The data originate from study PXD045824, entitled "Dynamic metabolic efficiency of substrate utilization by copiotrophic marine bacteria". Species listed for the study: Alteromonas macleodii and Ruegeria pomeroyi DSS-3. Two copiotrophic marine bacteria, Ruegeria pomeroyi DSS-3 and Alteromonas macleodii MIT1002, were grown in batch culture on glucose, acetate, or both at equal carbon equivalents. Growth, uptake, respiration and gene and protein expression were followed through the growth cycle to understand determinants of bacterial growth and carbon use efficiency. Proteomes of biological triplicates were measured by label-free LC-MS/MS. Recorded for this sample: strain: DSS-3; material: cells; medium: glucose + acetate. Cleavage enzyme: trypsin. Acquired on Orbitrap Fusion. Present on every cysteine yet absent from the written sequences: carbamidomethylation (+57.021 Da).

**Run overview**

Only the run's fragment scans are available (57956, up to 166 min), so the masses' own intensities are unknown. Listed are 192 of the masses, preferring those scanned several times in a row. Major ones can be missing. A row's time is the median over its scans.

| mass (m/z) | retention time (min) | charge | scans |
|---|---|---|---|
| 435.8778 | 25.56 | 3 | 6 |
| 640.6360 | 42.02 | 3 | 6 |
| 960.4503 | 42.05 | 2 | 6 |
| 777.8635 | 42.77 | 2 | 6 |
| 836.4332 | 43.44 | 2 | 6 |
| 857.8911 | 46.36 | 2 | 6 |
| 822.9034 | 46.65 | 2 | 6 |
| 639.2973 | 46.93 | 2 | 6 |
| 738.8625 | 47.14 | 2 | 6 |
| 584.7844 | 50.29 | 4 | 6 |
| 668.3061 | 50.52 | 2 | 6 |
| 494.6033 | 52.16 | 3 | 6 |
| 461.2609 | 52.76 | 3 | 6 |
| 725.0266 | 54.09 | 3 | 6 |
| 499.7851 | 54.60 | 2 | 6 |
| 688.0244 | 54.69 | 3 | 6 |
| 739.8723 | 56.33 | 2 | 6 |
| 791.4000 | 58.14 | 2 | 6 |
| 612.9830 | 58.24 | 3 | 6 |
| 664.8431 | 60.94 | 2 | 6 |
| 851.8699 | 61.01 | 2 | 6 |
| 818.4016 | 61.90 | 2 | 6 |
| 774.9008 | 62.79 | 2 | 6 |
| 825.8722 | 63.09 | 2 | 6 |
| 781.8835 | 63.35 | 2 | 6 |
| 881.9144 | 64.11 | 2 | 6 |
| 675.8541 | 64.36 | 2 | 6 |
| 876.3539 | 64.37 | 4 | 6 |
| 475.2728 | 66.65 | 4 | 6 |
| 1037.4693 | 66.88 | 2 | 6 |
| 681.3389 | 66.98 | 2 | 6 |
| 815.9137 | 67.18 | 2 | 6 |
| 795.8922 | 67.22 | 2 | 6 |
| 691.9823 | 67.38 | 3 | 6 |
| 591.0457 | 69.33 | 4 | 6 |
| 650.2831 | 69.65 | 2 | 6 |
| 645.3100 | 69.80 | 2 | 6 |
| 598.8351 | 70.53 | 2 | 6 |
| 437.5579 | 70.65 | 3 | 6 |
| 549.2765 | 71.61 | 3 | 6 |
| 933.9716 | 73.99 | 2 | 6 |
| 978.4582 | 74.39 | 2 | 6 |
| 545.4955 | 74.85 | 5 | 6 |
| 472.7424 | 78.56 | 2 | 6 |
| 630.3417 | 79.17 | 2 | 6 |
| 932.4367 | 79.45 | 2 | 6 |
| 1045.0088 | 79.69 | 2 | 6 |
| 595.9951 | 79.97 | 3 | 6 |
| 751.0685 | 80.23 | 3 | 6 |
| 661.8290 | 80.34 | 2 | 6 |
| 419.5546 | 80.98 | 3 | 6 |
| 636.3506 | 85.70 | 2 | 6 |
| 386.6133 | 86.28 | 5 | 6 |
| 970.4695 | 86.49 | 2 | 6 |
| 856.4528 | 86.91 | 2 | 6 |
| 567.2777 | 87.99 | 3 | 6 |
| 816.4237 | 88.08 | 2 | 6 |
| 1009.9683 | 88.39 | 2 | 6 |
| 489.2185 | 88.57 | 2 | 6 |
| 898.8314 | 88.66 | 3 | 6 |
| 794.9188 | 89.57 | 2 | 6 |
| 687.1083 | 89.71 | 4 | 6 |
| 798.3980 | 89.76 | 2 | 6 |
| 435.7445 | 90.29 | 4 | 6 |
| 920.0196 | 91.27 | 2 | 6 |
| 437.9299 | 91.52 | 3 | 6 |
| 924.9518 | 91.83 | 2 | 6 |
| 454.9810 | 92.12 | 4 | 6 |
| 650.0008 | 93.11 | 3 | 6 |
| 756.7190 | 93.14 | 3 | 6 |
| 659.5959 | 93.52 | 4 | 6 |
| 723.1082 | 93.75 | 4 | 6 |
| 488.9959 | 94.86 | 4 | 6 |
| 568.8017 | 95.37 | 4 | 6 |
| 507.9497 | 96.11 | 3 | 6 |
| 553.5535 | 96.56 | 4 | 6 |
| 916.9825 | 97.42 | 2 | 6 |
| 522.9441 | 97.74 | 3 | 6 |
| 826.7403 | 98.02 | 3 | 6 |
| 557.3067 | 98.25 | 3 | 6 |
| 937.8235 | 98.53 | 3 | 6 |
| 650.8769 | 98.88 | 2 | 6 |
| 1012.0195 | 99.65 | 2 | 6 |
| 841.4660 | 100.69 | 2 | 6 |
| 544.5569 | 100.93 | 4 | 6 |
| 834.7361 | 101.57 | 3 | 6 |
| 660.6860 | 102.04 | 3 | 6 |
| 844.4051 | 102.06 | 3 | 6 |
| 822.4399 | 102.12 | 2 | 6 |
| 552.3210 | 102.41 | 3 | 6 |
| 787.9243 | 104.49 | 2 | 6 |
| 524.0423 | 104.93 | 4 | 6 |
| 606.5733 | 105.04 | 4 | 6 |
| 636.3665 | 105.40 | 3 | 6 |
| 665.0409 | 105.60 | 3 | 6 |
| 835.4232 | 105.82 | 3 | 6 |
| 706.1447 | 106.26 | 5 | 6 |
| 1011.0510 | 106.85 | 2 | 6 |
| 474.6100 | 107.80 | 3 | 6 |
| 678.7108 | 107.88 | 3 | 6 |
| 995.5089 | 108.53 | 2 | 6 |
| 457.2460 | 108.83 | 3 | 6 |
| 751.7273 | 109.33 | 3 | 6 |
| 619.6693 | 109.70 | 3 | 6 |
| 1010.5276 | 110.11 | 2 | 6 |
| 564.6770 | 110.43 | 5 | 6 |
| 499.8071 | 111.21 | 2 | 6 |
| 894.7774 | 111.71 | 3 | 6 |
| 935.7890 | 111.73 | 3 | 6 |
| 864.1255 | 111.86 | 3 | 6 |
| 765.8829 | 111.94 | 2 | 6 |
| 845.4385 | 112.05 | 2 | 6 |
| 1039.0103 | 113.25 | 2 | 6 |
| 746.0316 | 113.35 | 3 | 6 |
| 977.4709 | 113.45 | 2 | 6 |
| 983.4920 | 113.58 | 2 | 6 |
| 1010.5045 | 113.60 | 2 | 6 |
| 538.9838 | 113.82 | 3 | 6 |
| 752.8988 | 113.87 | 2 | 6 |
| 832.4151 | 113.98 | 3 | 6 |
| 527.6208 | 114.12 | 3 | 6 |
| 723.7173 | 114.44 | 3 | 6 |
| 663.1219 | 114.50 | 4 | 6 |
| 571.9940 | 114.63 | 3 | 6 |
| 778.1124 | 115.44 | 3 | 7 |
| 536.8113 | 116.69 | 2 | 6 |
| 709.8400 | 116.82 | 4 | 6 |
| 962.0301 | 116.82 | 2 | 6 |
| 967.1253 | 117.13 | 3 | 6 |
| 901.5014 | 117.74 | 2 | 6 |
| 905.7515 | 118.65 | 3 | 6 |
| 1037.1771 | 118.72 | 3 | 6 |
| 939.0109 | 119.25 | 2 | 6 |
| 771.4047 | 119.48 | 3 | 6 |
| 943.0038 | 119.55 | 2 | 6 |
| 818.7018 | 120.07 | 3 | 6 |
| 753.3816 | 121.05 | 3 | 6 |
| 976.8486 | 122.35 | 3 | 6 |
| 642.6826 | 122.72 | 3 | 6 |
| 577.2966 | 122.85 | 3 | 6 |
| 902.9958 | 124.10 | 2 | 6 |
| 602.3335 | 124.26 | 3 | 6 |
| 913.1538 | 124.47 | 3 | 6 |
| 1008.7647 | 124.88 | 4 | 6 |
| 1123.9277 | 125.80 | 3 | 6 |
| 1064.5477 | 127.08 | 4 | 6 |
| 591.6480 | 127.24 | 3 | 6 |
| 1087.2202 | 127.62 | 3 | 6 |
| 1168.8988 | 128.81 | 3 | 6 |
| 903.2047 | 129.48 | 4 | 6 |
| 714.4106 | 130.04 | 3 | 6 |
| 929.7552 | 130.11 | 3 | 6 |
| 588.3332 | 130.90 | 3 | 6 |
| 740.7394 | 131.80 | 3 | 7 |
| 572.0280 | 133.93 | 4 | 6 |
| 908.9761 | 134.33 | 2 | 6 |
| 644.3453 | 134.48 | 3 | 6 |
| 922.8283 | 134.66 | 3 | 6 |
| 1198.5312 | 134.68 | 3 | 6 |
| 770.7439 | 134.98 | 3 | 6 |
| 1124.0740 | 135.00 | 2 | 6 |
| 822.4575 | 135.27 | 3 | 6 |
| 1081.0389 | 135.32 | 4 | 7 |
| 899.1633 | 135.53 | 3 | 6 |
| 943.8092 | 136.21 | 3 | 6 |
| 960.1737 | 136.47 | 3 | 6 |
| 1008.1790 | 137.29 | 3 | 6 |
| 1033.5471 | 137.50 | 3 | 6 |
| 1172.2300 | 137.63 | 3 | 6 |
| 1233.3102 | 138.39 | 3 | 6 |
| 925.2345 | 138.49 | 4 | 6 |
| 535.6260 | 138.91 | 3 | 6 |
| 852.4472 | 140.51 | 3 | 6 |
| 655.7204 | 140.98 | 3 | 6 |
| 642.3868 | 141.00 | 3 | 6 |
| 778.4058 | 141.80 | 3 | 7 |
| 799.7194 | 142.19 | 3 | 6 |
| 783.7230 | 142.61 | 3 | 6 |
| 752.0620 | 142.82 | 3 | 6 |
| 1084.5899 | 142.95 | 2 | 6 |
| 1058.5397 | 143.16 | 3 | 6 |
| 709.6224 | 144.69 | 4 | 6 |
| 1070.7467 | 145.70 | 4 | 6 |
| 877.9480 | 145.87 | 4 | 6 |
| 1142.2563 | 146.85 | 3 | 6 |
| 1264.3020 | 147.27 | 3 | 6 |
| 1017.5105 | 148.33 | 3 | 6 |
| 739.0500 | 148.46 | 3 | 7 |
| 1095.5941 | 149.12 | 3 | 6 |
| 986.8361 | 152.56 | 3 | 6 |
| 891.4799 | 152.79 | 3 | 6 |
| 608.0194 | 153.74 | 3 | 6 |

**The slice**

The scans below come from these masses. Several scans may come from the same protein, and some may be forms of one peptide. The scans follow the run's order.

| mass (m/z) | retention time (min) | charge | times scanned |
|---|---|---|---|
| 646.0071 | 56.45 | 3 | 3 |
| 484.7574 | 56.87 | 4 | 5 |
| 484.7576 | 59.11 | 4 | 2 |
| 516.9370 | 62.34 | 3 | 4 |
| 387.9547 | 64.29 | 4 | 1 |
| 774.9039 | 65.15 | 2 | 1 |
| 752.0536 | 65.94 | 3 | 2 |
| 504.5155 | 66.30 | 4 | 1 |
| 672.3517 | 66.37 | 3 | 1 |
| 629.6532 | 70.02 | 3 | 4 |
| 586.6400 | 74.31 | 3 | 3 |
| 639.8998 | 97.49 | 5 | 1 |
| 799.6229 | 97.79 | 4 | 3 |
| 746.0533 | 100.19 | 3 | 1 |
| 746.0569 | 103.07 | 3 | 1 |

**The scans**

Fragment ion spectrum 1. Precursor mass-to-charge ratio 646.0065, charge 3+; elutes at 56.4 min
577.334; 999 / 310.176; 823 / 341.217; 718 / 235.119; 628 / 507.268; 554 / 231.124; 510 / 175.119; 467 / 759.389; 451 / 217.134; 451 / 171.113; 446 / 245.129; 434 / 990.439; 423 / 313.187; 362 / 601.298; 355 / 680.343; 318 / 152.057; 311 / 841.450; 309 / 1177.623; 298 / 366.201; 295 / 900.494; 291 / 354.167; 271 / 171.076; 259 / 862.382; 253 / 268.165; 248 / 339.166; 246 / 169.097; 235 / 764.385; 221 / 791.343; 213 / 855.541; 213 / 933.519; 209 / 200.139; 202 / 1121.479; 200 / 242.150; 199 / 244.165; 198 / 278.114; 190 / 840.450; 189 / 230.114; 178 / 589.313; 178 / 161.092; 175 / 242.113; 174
Peak identities:
- y2 +YK, 310.176
- y5 +PAV, 577.334
- y10, 1177.623
- y10++, 589.313
- b7, 759.389
- b12++, 680.343
- b14++ +PA, 764.385
- b2-H2O, 171.076
- b3-H2O, 242.113
- b5-H2O, 507.268
- a2, 161.092
- int PAV, 268.165
- int PFLQD, 601.298
First choice: STAKHPHPFLQDPAVYK
Posterior probability: 90%

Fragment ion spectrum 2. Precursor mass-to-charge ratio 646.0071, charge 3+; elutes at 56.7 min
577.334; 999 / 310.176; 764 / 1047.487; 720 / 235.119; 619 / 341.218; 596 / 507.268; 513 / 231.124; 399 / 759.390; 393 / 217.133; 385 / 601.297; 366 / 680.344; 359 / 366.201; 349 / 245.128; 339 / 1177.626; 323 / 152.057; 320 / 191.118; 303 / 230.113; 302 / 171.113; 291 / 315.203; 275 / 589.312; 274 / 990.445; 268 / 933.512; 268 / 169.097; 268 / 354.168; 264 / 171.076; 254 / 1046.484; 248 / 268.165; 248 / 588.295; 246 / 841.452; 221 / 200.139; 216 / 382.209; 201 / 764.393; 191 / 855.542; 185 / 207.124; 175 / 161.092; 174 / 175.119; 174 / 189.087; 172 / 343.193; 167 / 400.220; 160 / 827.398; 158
The same precursor as scan 1 and at about the same time. The peaks in common include scan 1's b7, b12++, b14++, y2, y5, y10 and y10++.
Peak identities:
- y2 +YK, 310.176
- y5 +PAV, 577.334
- y8 +LQD, 933.512
- y10 +PF, 1177.626
- y10++, 589.312
- b2 +ST, 189.087
- b7, 759.390
- b12++, 680.344
- b14++ +PA, 764.393
- b2-H2O, 171.076
- b5-H2O, 507.268
- a2, 161.092
- int PAV, 268.165
- int PFLQD, 601.297
First choice: STAKHPHPFLQDPAVYK
Posterior probability: 90%

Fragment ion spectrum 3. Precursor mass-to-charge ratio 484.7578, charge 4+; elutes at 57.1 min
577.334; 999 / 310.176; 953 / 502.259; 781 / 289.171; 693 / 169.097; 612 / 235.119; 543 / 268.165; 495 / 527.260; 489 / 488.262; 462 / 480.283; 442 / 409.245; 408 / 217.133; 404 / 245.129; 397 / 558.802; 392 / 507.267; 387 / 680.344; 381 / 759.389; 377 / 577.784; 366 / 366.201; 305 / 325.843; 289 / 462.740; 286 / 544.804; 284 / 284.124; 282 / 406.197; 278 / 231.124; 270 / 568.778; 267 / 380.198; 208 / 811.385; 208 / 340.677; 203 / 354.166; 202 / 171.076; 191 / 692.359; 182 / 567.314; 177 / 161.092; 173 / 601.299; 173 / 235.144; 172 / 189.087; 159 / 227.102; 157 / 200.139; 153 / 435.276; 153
Same neutral mass as scan 2, in a different charge state and at about the same time. Shared peaks include that scan's b2, b7, b12++, y2 and y5.
Peak identities:
- y2 +YK, 310.176
- y3 +V, 409.245
- y4 +A, 480.283
- y5 +P, 577.334
- y5++, 289.171
- y6 +D, 692.359
- b2 +ST, 189.087
- b7, 759.389
- b7++, 380.198
- b9++ +PF, 502.259
- b10++ +L, 558.802
- b12++ +QD, 680.344
- b2-H2O, 171.076
- b5-H2O, 507.267
- a2, 161.092
- int PA, 169.097
- int AK, 200.139
- int PF-CO, 217.133
- int HP, 235.119
- int PF, 245.129
- int PAV, 268.165
- int DPA, 284.124
- int PFLQD, 601.299
First choice: STAKHPHPFLQDPAVYK
Posterior probability: 99%

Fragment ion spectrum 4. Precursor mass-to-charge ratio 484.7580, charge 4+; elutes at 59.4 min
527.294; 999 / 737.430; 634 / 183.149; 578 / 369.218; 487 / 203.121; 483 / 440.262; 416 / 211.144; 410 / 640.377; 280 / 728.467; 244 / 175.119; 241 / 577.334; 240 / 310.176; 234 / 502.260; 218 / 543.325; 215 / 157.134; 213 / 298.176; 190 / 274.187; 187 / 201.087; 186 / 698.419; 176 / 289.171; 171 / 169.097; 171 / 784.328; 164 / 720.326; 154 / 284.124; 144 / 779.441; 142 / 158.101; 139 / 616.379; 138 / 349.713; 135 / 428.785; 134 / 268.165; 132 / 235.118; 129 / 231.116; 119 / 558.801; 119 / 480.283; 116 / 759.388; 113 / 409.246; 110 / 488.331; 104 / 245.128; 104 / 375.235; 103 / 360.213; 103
The same precursor as scan 3, but 2 min later. Shared peaks include that scan's b7, b9++, b10++, y2, y3, y4, y5 and y5++.
Peak identities:
- y2 +YK, 310.176
- y3 +V, 409.246
- y4 +A, 480.283
- y5 +P, 577.334
- y5++, 289.171
- b7, 759.388
- b9++ +PF, 502.260
- b10++ +L, 558.801
First choice: STAKHPHPFLQDPAVYK
Posterior probability: 90%

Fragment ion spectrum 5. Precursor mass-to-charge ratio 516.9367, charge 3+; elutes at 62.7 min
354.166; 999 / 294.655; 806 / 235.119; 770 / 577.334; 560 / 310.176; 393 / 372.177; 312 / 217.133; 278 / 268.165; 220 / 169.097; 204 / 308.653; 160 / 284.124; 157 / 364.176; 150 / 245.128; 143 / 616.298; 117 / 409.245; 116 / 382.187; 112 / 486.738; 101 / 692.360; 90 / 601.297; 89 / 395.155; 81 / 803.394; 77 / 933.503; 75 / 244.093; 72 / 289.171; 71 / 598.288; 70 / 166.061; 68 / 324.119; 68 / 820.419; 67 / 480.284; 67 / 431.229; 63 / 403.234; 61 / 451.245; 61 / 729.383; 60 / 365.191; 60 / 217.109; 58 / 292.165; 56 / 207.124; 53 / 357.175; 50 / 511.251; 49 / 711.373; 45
Against scan 1, the neutral mass is about 387.21 Da lighter. Shared peaks include that scan's y2 and y5. Moved by the same mass, divided by the ion's charge: scan 1's b7 to 372.177 (b3 here), b12++ to 486.738 (b8++ here).
Peak identities:
- y2 +YK, 310.176
- y3 +V, 409.245
- y4 +A, 480.284
- y5 +P, 577.334
- y5++, 289.171
- y6 +D, 692.360
- y7 +Q, 820.419
- y8 +L, 933.503
- b2 +HP, 235.119
- b3 +H, 372.177
- b5 +PF, 616.298
- b5++, 308.653
- b6 +L, 729.383
- b6++, 365.191
- b8++ +QD, 486.738
- y2-H2O, 292.165
- y7-NH3, 803.394
- b2-H2O, 217.109
- b3-H2O, 354.166
- b5-H2O, 598.288
- b6-H2O, 711.373
- a2, 207.124
- int PA, 169.097
- int PF-CO, 217.133
- int QD, 244.093
- int PF, 245.128
- int PAV, 268.165
- int DPA, 284.124
- int LQD, 357.175
- int HPF, 382.187
- int PAVY, 431.229
- int PFLQD, 601.297
First choice: HPHPFLQDPAVYK
Posterior probability: 99%

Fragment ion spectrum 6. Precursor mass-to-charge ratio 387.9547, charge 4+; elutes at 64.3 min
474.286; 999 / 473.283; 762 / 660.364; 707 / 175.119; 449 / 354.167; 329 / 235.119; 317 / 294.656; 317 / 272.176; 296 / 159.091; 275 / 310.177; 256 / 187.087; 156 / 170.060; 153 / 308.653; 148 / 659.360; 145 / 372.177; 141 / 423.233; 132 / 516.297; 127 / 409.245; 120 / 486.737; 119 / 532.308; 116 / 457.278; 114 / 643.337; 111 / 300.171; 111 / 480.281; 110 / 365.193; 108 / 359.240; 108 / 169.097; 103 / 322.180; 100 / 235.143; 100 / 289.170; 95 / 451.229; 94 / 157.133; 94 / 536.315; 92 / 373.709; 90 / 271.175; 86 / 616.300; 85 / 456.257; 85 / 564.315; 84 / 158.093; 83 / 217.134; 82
Same neutral mass as scan 5, at another charge, but 2 min later. Shared peaks include that scan's b5, b5++, b6++, b8++, y2, y3, y4 and y5++.
Peak identities:
- y2 +YK, 310.177
- y3 +V, 409.245
- y4 +A, 480.281
- y5++ +P, 289.170
- b2 +HP, 235.119
- b3 +H, 372.177
- b5 +PF, 616.300
- b5++, 308.653
- b6++ +L, 365.193
- b8++ +QD, 486.737
- b3-H2O, 354.167
First choice: HPHPFLQDPAVYK
Posterior probability: 99%

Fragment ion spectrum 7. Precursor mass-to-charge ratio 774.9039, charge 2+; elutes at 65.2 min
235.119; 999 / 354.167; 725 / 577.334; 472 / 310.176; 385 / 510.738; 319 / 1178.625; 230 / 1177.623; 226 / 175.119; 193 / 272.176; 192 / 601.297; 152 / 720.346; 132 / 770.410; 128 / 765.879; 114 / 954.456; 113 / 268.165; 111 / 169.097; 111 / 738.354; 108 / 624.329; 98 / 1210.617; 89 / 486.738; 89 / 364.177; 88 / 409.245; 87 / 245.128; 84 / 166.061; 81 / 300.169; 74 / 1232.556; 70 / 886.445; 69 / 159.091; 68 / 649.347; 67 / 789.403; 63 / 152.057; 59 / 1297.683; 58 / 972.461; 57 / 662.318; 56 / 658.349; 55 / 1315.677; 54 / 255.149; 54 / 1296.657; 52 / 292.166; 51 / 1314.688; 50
Same neutral mass as scan 6, in a different charge state. Shared peaks include that scan's b2, b8++, y2 and y3.
Peak identities:
- y2 +YK, 310.176
- y3 +V, 409.245
- y5 +PA, 577.334
- y10, 1177.623
- y11 +H, 1314.688
- b2 +HP, 235.119
- b8, 972.461
- b8++, 486.738
- y2-H2O, 292.166
- b3-H2O, 354.167
- b8-H2O, 954.456
- int PA, 169.097
- int PF, 245.128
- int PAV, 268.165
- int PFLQD, 601.297
- y10 isotope, 1178.625
First choice: HPHPFLQDPAVYK
Posterior probability: 90%

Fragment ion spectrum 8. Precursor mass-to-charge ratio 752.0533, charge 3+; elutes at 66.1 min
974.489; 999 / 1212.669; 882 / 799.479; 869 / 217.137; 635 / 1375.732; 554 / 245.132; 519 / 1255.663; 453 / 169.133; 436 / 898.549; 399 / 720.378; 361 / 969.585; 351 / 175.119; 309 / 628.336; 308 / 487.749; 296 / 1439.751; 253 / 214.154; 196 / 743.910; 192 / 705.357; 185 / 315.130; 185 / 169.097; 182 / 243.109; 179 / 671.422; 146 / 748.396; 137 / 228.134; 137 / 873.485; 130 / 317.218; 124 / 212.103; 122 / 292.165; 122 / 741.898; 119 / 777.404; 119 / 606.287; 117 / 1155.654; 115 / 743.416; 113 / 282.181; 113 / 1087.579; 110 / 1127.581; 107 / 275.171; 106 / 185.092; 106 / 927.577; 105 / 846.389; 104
Peak identities:
- y7, 748.396
- y9 +PE, 974.489
- y9++, 487.749
- y10 +L, 1087.579
- y12 +PA, 1255.663
- y12++, 628.336
- y14 +PS, 1439.751
- y14++, 720.378
- y15++ +N, 777.404
- b2 +IM, 245.132
- a2, 217.137
- precursor++, 1127.581
- int PAL, 282.181
First choice: IMLNQTNPSPALPEGERSTAK
Posterior probability: 90%
Probable second peptide in the scan: KYGGEAVGAGNILVR (2+, m/z 752.42): y1 175.119, b2 292.165, b6 606.287, y6 671.422, b7 705.357, y8 799.479, y9 898.549, y10 969.585, y12 1155.654, y13 1212.669, y14 1375.732

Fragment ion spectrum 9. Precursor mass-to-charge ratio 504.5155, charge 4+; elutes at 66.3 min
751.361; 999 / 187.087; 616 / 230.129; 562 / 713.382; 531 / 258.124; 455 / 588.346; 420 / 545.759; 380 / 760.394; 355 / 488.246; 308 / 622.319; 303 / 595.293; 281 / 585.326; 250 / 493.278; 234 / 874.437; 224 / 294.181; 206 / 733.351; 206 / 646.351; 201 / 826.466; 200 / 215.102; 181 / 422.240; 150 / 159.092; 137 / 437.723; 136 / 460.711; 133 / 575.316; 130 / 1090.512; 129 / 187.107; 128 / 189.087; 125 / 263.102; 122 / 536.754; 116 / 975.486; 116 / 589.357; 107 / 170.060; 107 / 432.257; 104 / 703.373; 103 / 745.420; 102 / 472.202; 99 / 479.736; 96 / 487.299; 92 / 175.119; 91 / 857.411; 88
Peak identities:
- y3 +REK, 432.257
- y5 +GV, 588.346
- y6 +D, 703.373
- y7 +G, 760.394
- y8 +N, 874.437
- y8++, 437.723
- y9 +T, 975.486
- y9++, 488.246
- y10 +D, 1090.512
- y10++, 545.759
- y11++ +V, 595.293
- b5, 585.326
- b7 +AG, 713.382
- b8 +I, 826.466
- y8-NH3, 857.411
- y9-NH3++, 479.736
- y10-H2O++, 536.754
- int VD-CO, 187.107
- int VD, 215.102
First choice: KLLDDAGIVDTNGDGVREK
Posterior probability: 99%

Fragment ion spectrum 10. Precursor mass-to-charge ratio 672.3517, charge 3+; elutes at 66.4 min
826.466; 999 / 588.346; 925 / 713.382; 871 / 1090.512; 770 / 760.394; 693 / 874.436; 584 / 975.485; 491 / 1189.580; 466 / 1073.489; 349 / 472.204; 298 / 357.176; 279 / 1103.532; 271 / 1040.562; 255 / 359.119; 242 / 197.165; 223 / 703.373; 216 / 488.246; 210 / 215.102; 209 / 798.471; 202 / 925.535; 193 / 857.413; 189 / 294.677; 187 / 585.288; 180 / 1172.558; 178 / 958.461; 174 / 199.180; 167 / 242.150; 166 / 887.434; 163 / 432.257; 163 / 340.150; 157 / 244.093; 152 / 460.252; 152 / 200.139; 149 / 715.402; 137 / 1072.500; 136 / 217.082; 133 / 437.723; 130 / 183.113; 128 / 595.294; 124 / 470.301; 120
The same neutral mass as scan 9, in a different charge state and at about the same time. Shared peaks include scan 9's y6, y7, y8, y8++, y9, y9++, y10 and y11++.
Peak identities:
- y3 +REK, 432.257
- y5 +GV, 588.346
- y5++, 294.677
- y6 +D, 703.373
- y7 +G, 760.394
- y8 +N, 874.436
- y8++, 437.723
- y9 +T, 975.485
- y9++, 488.246
- y10 +D, 1090.512
- y11 +V, 1189.580
- y11++, 595.294
- y17++, 887.434
- b4, 470.301
- b7 +DAG, 713.382
- b8 +I, 826.466
- b9 +V, 925.535
- b10 +D, 1040.562
- y8-NH3, 857.413
- y9-NH3, 958.461
- y10-H2O, 1072.500
- y10-NH3, 1073.489
- y11-NH3, 1172.558
- a8, 798.471
- int VD, 215.102
- int DT, 217.082
- int AGI, 242.150
- int DAG, 244.093
- int DAGI, 357.176
- int DDAG, 359.119
First choice: KLLDDAGIVDTNGDGVREK
Posterior probability: 99%

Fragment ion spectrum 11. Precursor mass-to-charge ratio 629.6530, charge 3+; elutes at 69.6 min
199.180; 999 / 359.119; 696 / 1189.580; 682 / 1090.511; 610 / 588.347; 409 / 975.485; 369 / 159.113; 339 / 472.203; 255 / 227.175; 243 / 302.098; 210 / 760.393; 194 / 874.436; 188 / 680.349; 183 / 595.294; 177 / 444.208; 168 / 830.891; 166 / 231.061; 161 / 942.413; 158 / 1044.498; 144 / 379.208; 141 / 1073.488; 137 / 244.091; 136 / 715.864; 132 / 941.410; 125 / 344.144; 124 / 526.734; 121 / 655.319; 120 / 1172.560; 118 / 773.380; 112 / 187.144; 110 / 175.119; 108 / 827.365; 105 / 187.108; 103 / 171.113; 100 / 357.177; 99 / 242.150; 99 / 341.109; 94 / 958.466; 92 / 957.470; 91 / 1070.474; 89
Relative to scan 9, the neutral mass is about 128.10 Da lighter. Shared peaks include scan 9's y5, y7, y8, y9, y10 and y11++.
Peak identities:
- y5, 588.347
- y7 +GD, 760.393
- y8 +N, 874.436
- y9 +T, 975.485
- y10 +D, 1090.511
- y11 +V, 1189.580
- y11++, 595.294
- y13++ +GI, 680.349
- y14++ +A, 715.864
- y15++ +D, 773.380
- y16++ +D, 830.891
- b2 +LL, 227.175
- y9-H2O, 957.470
- y9-NH3, 958.466
- y10-NH3, 1073.488
- y11-NH3, 1172.560
- a2, 199.180
- int GI, 171.113
- int DD, 231.061
- int AGI, 242.150
- int DAG, 244.091
- int DDA, 302.098
- int LDD, 344.144
- int DAGI, 357.177
- int DDAG, 359.119
First choice: LLDDAGIVDTNGDGVREK
Posterior probability: 99%
Probable second peptide in the scan: SVQNGDFEGFR (2+, m/z 628.29): y1 175.119, b2 187.108, y3 379.208, y5 655.319, y7 827.365, y8 941.410

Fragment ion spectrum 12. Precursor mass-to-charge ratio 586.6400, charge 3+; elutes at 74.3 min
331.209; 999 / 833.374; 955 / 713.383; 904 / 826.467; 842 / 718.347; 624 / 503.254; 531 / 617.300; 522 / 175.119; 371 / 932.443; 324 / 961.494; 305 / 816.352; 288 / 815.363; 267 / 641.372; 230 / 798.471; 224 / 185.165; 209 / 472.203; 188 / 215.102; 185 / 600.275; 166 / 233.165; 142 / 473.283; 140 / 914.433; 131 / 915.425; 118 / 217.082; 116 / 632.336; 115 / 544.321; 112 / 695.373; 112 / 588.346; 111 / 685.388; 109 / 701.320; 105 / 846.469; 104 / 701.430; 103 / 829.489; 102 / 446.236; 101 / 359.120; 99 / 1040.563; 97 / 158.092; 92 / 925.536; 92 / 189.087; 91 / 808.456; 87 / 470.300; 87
Relative to scan 9, this peptide measures about 257.13 Da lighter. Recurring here: scan 9's b7 and b8. Moved by the same mass: scan 9's y3 to 175.119 (y1 here), y5 to 331.209 (y3 here), y6 to 446.236 (y4 here), y7 to 503.254 (y5 here), y8 to 617.300 (y6 here).
Peak identities:
- y1 +R, 175.119
- y3 +GV, 331.209
- y4 +D, 446.236
- y5 +G, 503.254
- y6 +N, 617.300
- y7 +T, 718.347
- y8 +D, 833.374
- y9 +V, 932.443
- b4, 470.300
- b7 +DAG, 713.383
- b8 +I, 826.467
- b9 +V, 925.536
- b10 +D, 1040.563
- y1-NH3, 158.092
- y6-NH3, 600.275
- y7-NH3, 701.320
- y8-H2O, 815.363
- y8-NH3, 816.352
- y9-H2O, 914.433
- y9-NH3, 915.425
- b7-H2O, 695.373
- b8-H2O, 808.456
- a7, 685.388
- a8, 798.471
- int DT-CO, 189.087
- int VD, 215.102
- int DT, 217.082
- int DDAG, 359.120
First choice: KLLDDAGIVDTNGDGVR
Posterior probability: 99%

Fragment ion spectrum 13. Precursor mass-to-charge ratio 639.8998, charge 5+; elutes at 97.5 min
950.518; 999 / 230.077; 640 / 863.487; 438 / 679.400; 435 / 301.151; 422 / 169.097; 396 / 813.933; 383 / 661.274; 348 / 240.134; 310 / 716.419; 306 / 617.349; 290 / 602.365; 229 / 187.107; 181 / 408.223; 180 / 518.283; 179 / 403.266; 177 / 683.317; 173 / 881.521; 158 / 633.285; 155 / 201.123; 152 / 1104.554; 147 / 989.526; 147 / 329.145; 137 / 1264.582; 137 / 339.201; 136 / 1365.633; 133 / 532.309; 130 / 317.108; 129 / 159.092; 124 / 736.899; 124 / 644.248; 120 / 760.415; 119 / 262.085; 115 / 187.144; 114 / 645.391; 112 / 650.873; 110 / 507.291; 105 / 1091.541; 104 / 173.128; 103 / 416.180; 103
Peak identities:
- y4, 403.266
- y5 +E, 532.309
- y6 +I, 645.391
- y7 +D, 760.415
- y9 +TQ, 989.526
- y10 +D, 1104.554
- y11 +C, 1264.582
- y12 +T, 1365.633
- y12++, 683.317
- b2 +VT, 201.123
- b5 +CNW, 661.274
- b5-NH3, 644.248
- a2, 173.128
- int APA, 240.134
- int VNS, 301.151
- int NSD, 317.108
- int PAAV, 339.201
- int PAPAA, 408.223
- int VNSD, 416.180
- int PAPAAV, 507.291
- imm(W), 159.092
First choice: VTCNWVPAPAAVNSDTFTCDTQDIEGAKK
Posterior probability: 90%

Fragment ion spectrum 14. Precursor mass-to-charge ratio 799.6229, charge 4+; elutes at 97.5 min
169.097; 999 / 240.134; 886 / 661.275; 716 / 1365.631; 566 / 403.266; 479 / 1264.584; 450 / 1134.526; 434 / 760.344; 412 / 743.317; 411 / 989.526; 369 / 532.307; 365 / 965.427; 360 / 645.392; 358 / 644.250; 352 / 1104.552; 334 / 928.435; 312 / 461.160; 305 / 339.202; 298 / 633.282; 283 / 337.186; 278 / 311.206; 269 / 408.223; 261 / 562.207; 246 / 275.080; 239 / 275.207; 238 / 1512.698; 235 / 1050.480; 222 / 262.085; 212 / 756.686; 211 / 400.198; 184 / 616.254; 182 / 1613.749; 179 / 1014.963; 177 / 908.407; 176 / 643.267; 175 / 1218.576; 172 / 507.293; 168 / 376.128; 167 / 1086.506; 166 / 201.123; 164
The same neutral mass as scan 13, at another charge and at about the same time. Shared peaks include that scan's b5, y4, y5, y6, y9, y10, y11 and y12.
Peak identities:
- y2 +KK, 275.207
- y4 +GA, 403.266
- y5 +E, 532.307
- y6 +I, 645.392
- y9 +TQD, 989.526
- y10 +D, 1104.552
- y11 +C, 1264.584
- y12 +T, 1365.631
- y13 +F, 1512.698
- y14 +T, 1613.749
- y16++ +SD, 908.407
- y17++ +N, 965.427
- y18++ +V, 1014.963
- y19++ +A, 1050.480
- y21++ +PA, 1134.526
- y21+++, 756.686
- y23++ +PA, 1218.576
- b2 +VT, 201.123
- b5 +CNW, 661.275
- b6 +V, 760.344
- b8 +PA, 928.435
- b5-H2O, 643.267
- b5-NH3, 644.250
- b6-NH3, 743.317
- a5, 633.282
- int PA, 169.097
- int APA, 240.134
- int TC, 262.085
- int CN, 275.080
- int PAPA, 337.186
- int PAAV, 339.202
- int TCN, 376.128
- int NWV, 400.198
- int PAPAA, 408.223
- int CNW, 461.160
- int PAPAAV, 507.293
- int TCNW, 562.207
First choice: VTCNWVPAPAAVNSDTFTCDTQDIEGAKK
Posterior probability: 99%

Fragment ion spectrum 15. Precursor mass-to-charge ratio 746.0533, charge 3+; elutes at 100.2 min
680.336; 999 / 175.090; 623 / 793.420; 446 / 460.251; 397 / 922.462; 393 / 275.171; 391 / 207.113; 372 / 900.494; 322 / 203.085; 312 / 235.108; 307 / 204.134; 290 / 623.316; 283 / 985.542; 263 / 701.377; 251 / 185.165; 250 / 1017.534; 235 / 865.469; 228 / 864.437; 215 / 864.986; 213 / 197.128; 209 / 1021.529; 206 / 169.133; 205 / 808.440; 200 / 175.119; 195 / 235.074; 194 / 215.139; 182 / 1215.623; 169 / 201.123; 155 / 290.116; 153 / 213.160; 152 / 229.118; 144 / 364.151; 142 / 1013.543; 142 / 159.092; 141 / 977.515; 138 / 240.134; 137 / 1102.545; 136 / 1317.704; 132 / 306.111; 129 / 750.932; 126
Peak identities:
- y2 +GK, 204.134
- y3 +A, 275.171
- y5 +GQ, 460.251
- y6 +Y, 623.316
- y7 +G, 680.336
- y8 +I, 793.420
- y9 +E, 922.462
- y10 +V, 1021.529
- y14++, 750.932
- y15++ +D, 808.440
- y16++ +I, 864.986
- y19++ +SM(+15.99)A, 1017.534
- b2 +AM, 203.085
- b3 +S, 290.116
- b10, 1102.545
- b11 +L, 1215.623
- y19-CH4SO++, 985.542
- a2, 175.090
- int LV-CO, 185.165
- int ID-CO, 201.123
- int LV, 213.160
- int ID, 229.118
- int SM(+15.99), 235.074
- int SM(+15.99)A, 306.111
First choice: AMSM(+15.99)AIDRPLLVEIGYGQAGK
Posterior probability: 98%
Probable second peptide in the scan: YAEIFEANRPMLSHPDKIYPGQMLR (4+, m/z 744.88): y1 175.119, b2 235.108, b3 364.151, y6 701.377, y7 864.437, y11 1317.704

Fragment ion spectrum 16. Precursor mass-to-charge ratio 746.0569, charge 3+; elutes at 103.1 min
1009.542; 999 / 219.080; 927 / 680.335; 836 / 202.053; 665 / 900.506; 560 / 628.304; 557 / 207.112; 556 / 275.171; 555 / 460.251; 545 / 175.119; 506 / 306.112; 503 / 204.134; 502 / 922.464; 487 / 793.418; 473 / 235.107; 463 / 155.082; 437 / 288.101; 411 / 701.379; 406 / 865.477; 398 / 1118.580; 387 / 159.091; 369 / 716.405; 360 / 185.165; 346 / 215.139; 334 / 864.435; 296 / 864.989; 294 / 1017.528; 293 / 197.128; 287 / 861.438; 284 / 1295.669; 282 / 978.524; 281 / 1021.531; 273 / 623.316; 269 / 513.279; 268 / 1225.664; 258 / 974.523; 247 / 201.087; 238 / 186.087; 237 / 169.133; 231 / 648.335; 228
The same precursor as scan 15, but 3 min later. A modification may sit on another residue here, which would move the fragments between the two sites. Recurring here: scan 15's y3, y5, y6, y7, y8, y9, y10 and y16++.
Peak identities:
- y2 +GK, 204.134
- y3 +A, 275.171
- y5 +GQ, 460.251
- y6 +Y, 623.316
- y7 +G, 680.335
- y8 +I, 793.418
- y9 +E, 922.464
- y10 +V, 1021.531
- y16++, 864.989
- y17++ +A, 900.506
- y19++ +SM, 1009.542
- b2 +AM(+15.99), 219.080
- b3 +S, 306.112
- b2-CH4SO, 155.082
- b3-H2O, 288.101
- int GQ, 186.087
First choice: AM(+15.99)SMAIDRPLLVEIGYGQAGK
Posterior probability: 99%
Probable second peptide in the scan: DQRLDPDKFTSDVLNSVQR (3+, m/z 745.04): y1 175.119, b4 513.279, b5 628.304, y6 716.405, y9 1017.528, y10 1118.580

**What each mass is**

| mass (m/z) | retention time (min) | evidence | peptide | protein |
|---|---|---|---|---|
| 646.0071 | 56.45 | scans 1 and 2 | STAKHPHPFLQDPAVYK | Peptide/opine/nickel uptake family ABC transporter, periplasmic substrate-binding protein (Q5LPN4) |
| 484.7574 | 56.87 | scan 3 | STAKHPHPFLQDPAVYK | Peptide/opine/nickel uptake family ABC transporter, periplasmic substrate-binding protein (Q5LPN4) |
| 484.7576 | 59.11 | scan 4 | STAKHPHPFLQDPAVYK | Peptide/opine/nickel uptake family ABC transporter, periplasmic substrate-binding protein (Q5LPN4) |
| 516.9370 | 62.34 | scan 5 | HPHPFLQDPAVYK | Peptide/opine/nickel uptake family ABC transporter, periplasmic substrate-binding protein (Q5LPN4) |
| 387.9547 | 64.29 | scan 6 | HPHPFLQDPAVYK | Peptide/opine/nickel uptake family ABC transporter, periplasmic substrate-binding protein (Q5LPN4) |
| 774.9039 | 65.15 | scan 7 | HPHPFLQDPAVYK | Peptide/opine/nickel uptake family ABC transporter, periplasmic substrate-binding protein (Q5LPN4) |
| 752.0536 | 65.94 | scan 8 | IMLNQTNPSPALPEGERSTAK | Peptide/opine/nickel uptake family ABC transporter, periplasmic substrate-binding protein (Q5LPN4) |
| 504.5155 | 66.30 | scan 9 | KLLDDAGIVDTNGDGVREK | Peptide/opine/nickel uptake family ABC transporter, periplasmic substrate-binding protein (Q5LPN4) |
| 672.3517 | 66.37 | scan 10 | KLLDDAGIVDTNGDGVREK | Peptide/opine/nickel uptake family ABC transporter, periplasmic substrate-binding protein (Q5LPN4) |
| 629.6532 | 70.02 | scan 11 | LLDDAGIVDTNGDGVREK | Peptide/opine/nickel uptake family ABC transporter, periplasmic substrate-binding protein (Q5LPN4) |
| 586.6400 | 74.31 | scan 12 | KLLDDAGIVDTNGDGVR | Peptide/opine/nickel uptake family ABC transporter, periplasmic substrate-binding protein (Q5LPN4) |
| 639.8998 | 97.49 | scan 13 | VTCNWVPAPAAVNSDTFTCDTQDIEGAKK | Peptide/opine/nickel uptake family ABC transporter, periplasmic substrate-binding protein (Q5LPN4) |
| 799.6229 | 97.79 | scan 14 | VTCNWVPAPAAVNSDTFTCDTQDIEGAKK | Peptide/opine/nickel uptake family ABC transporter, periplasmic substrate-binding protein (Q5LPN4) |
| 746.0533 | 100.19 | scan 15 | AMSM(+15.99)AIDRPLLVEIGYGQAGK | Peptide/opine/nickel uptake family ABC transporter, periplasmic substrate-binding protein (Q5LPN4) |
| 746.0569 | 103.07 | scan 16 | AM(+15.99)SMAIDRPLLVEIGYGQAGK | Peptide/opine/nickel uptake family ABC transporter, periplasmic substrate-binding protein (Q5LPN4) |

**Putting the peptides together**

- Scans 1, 2, 3, 4, 5, 6, 7, 8, 9, 10, 11, 12, 13, 14, 15 and 16: 8 peptides of Peptide/opine/nickel uptake family ABC transporter, periplasmic substrate-binding protein (SPO2814, Q5LPN4). These scans cover residues 294-395 of its 573 residues.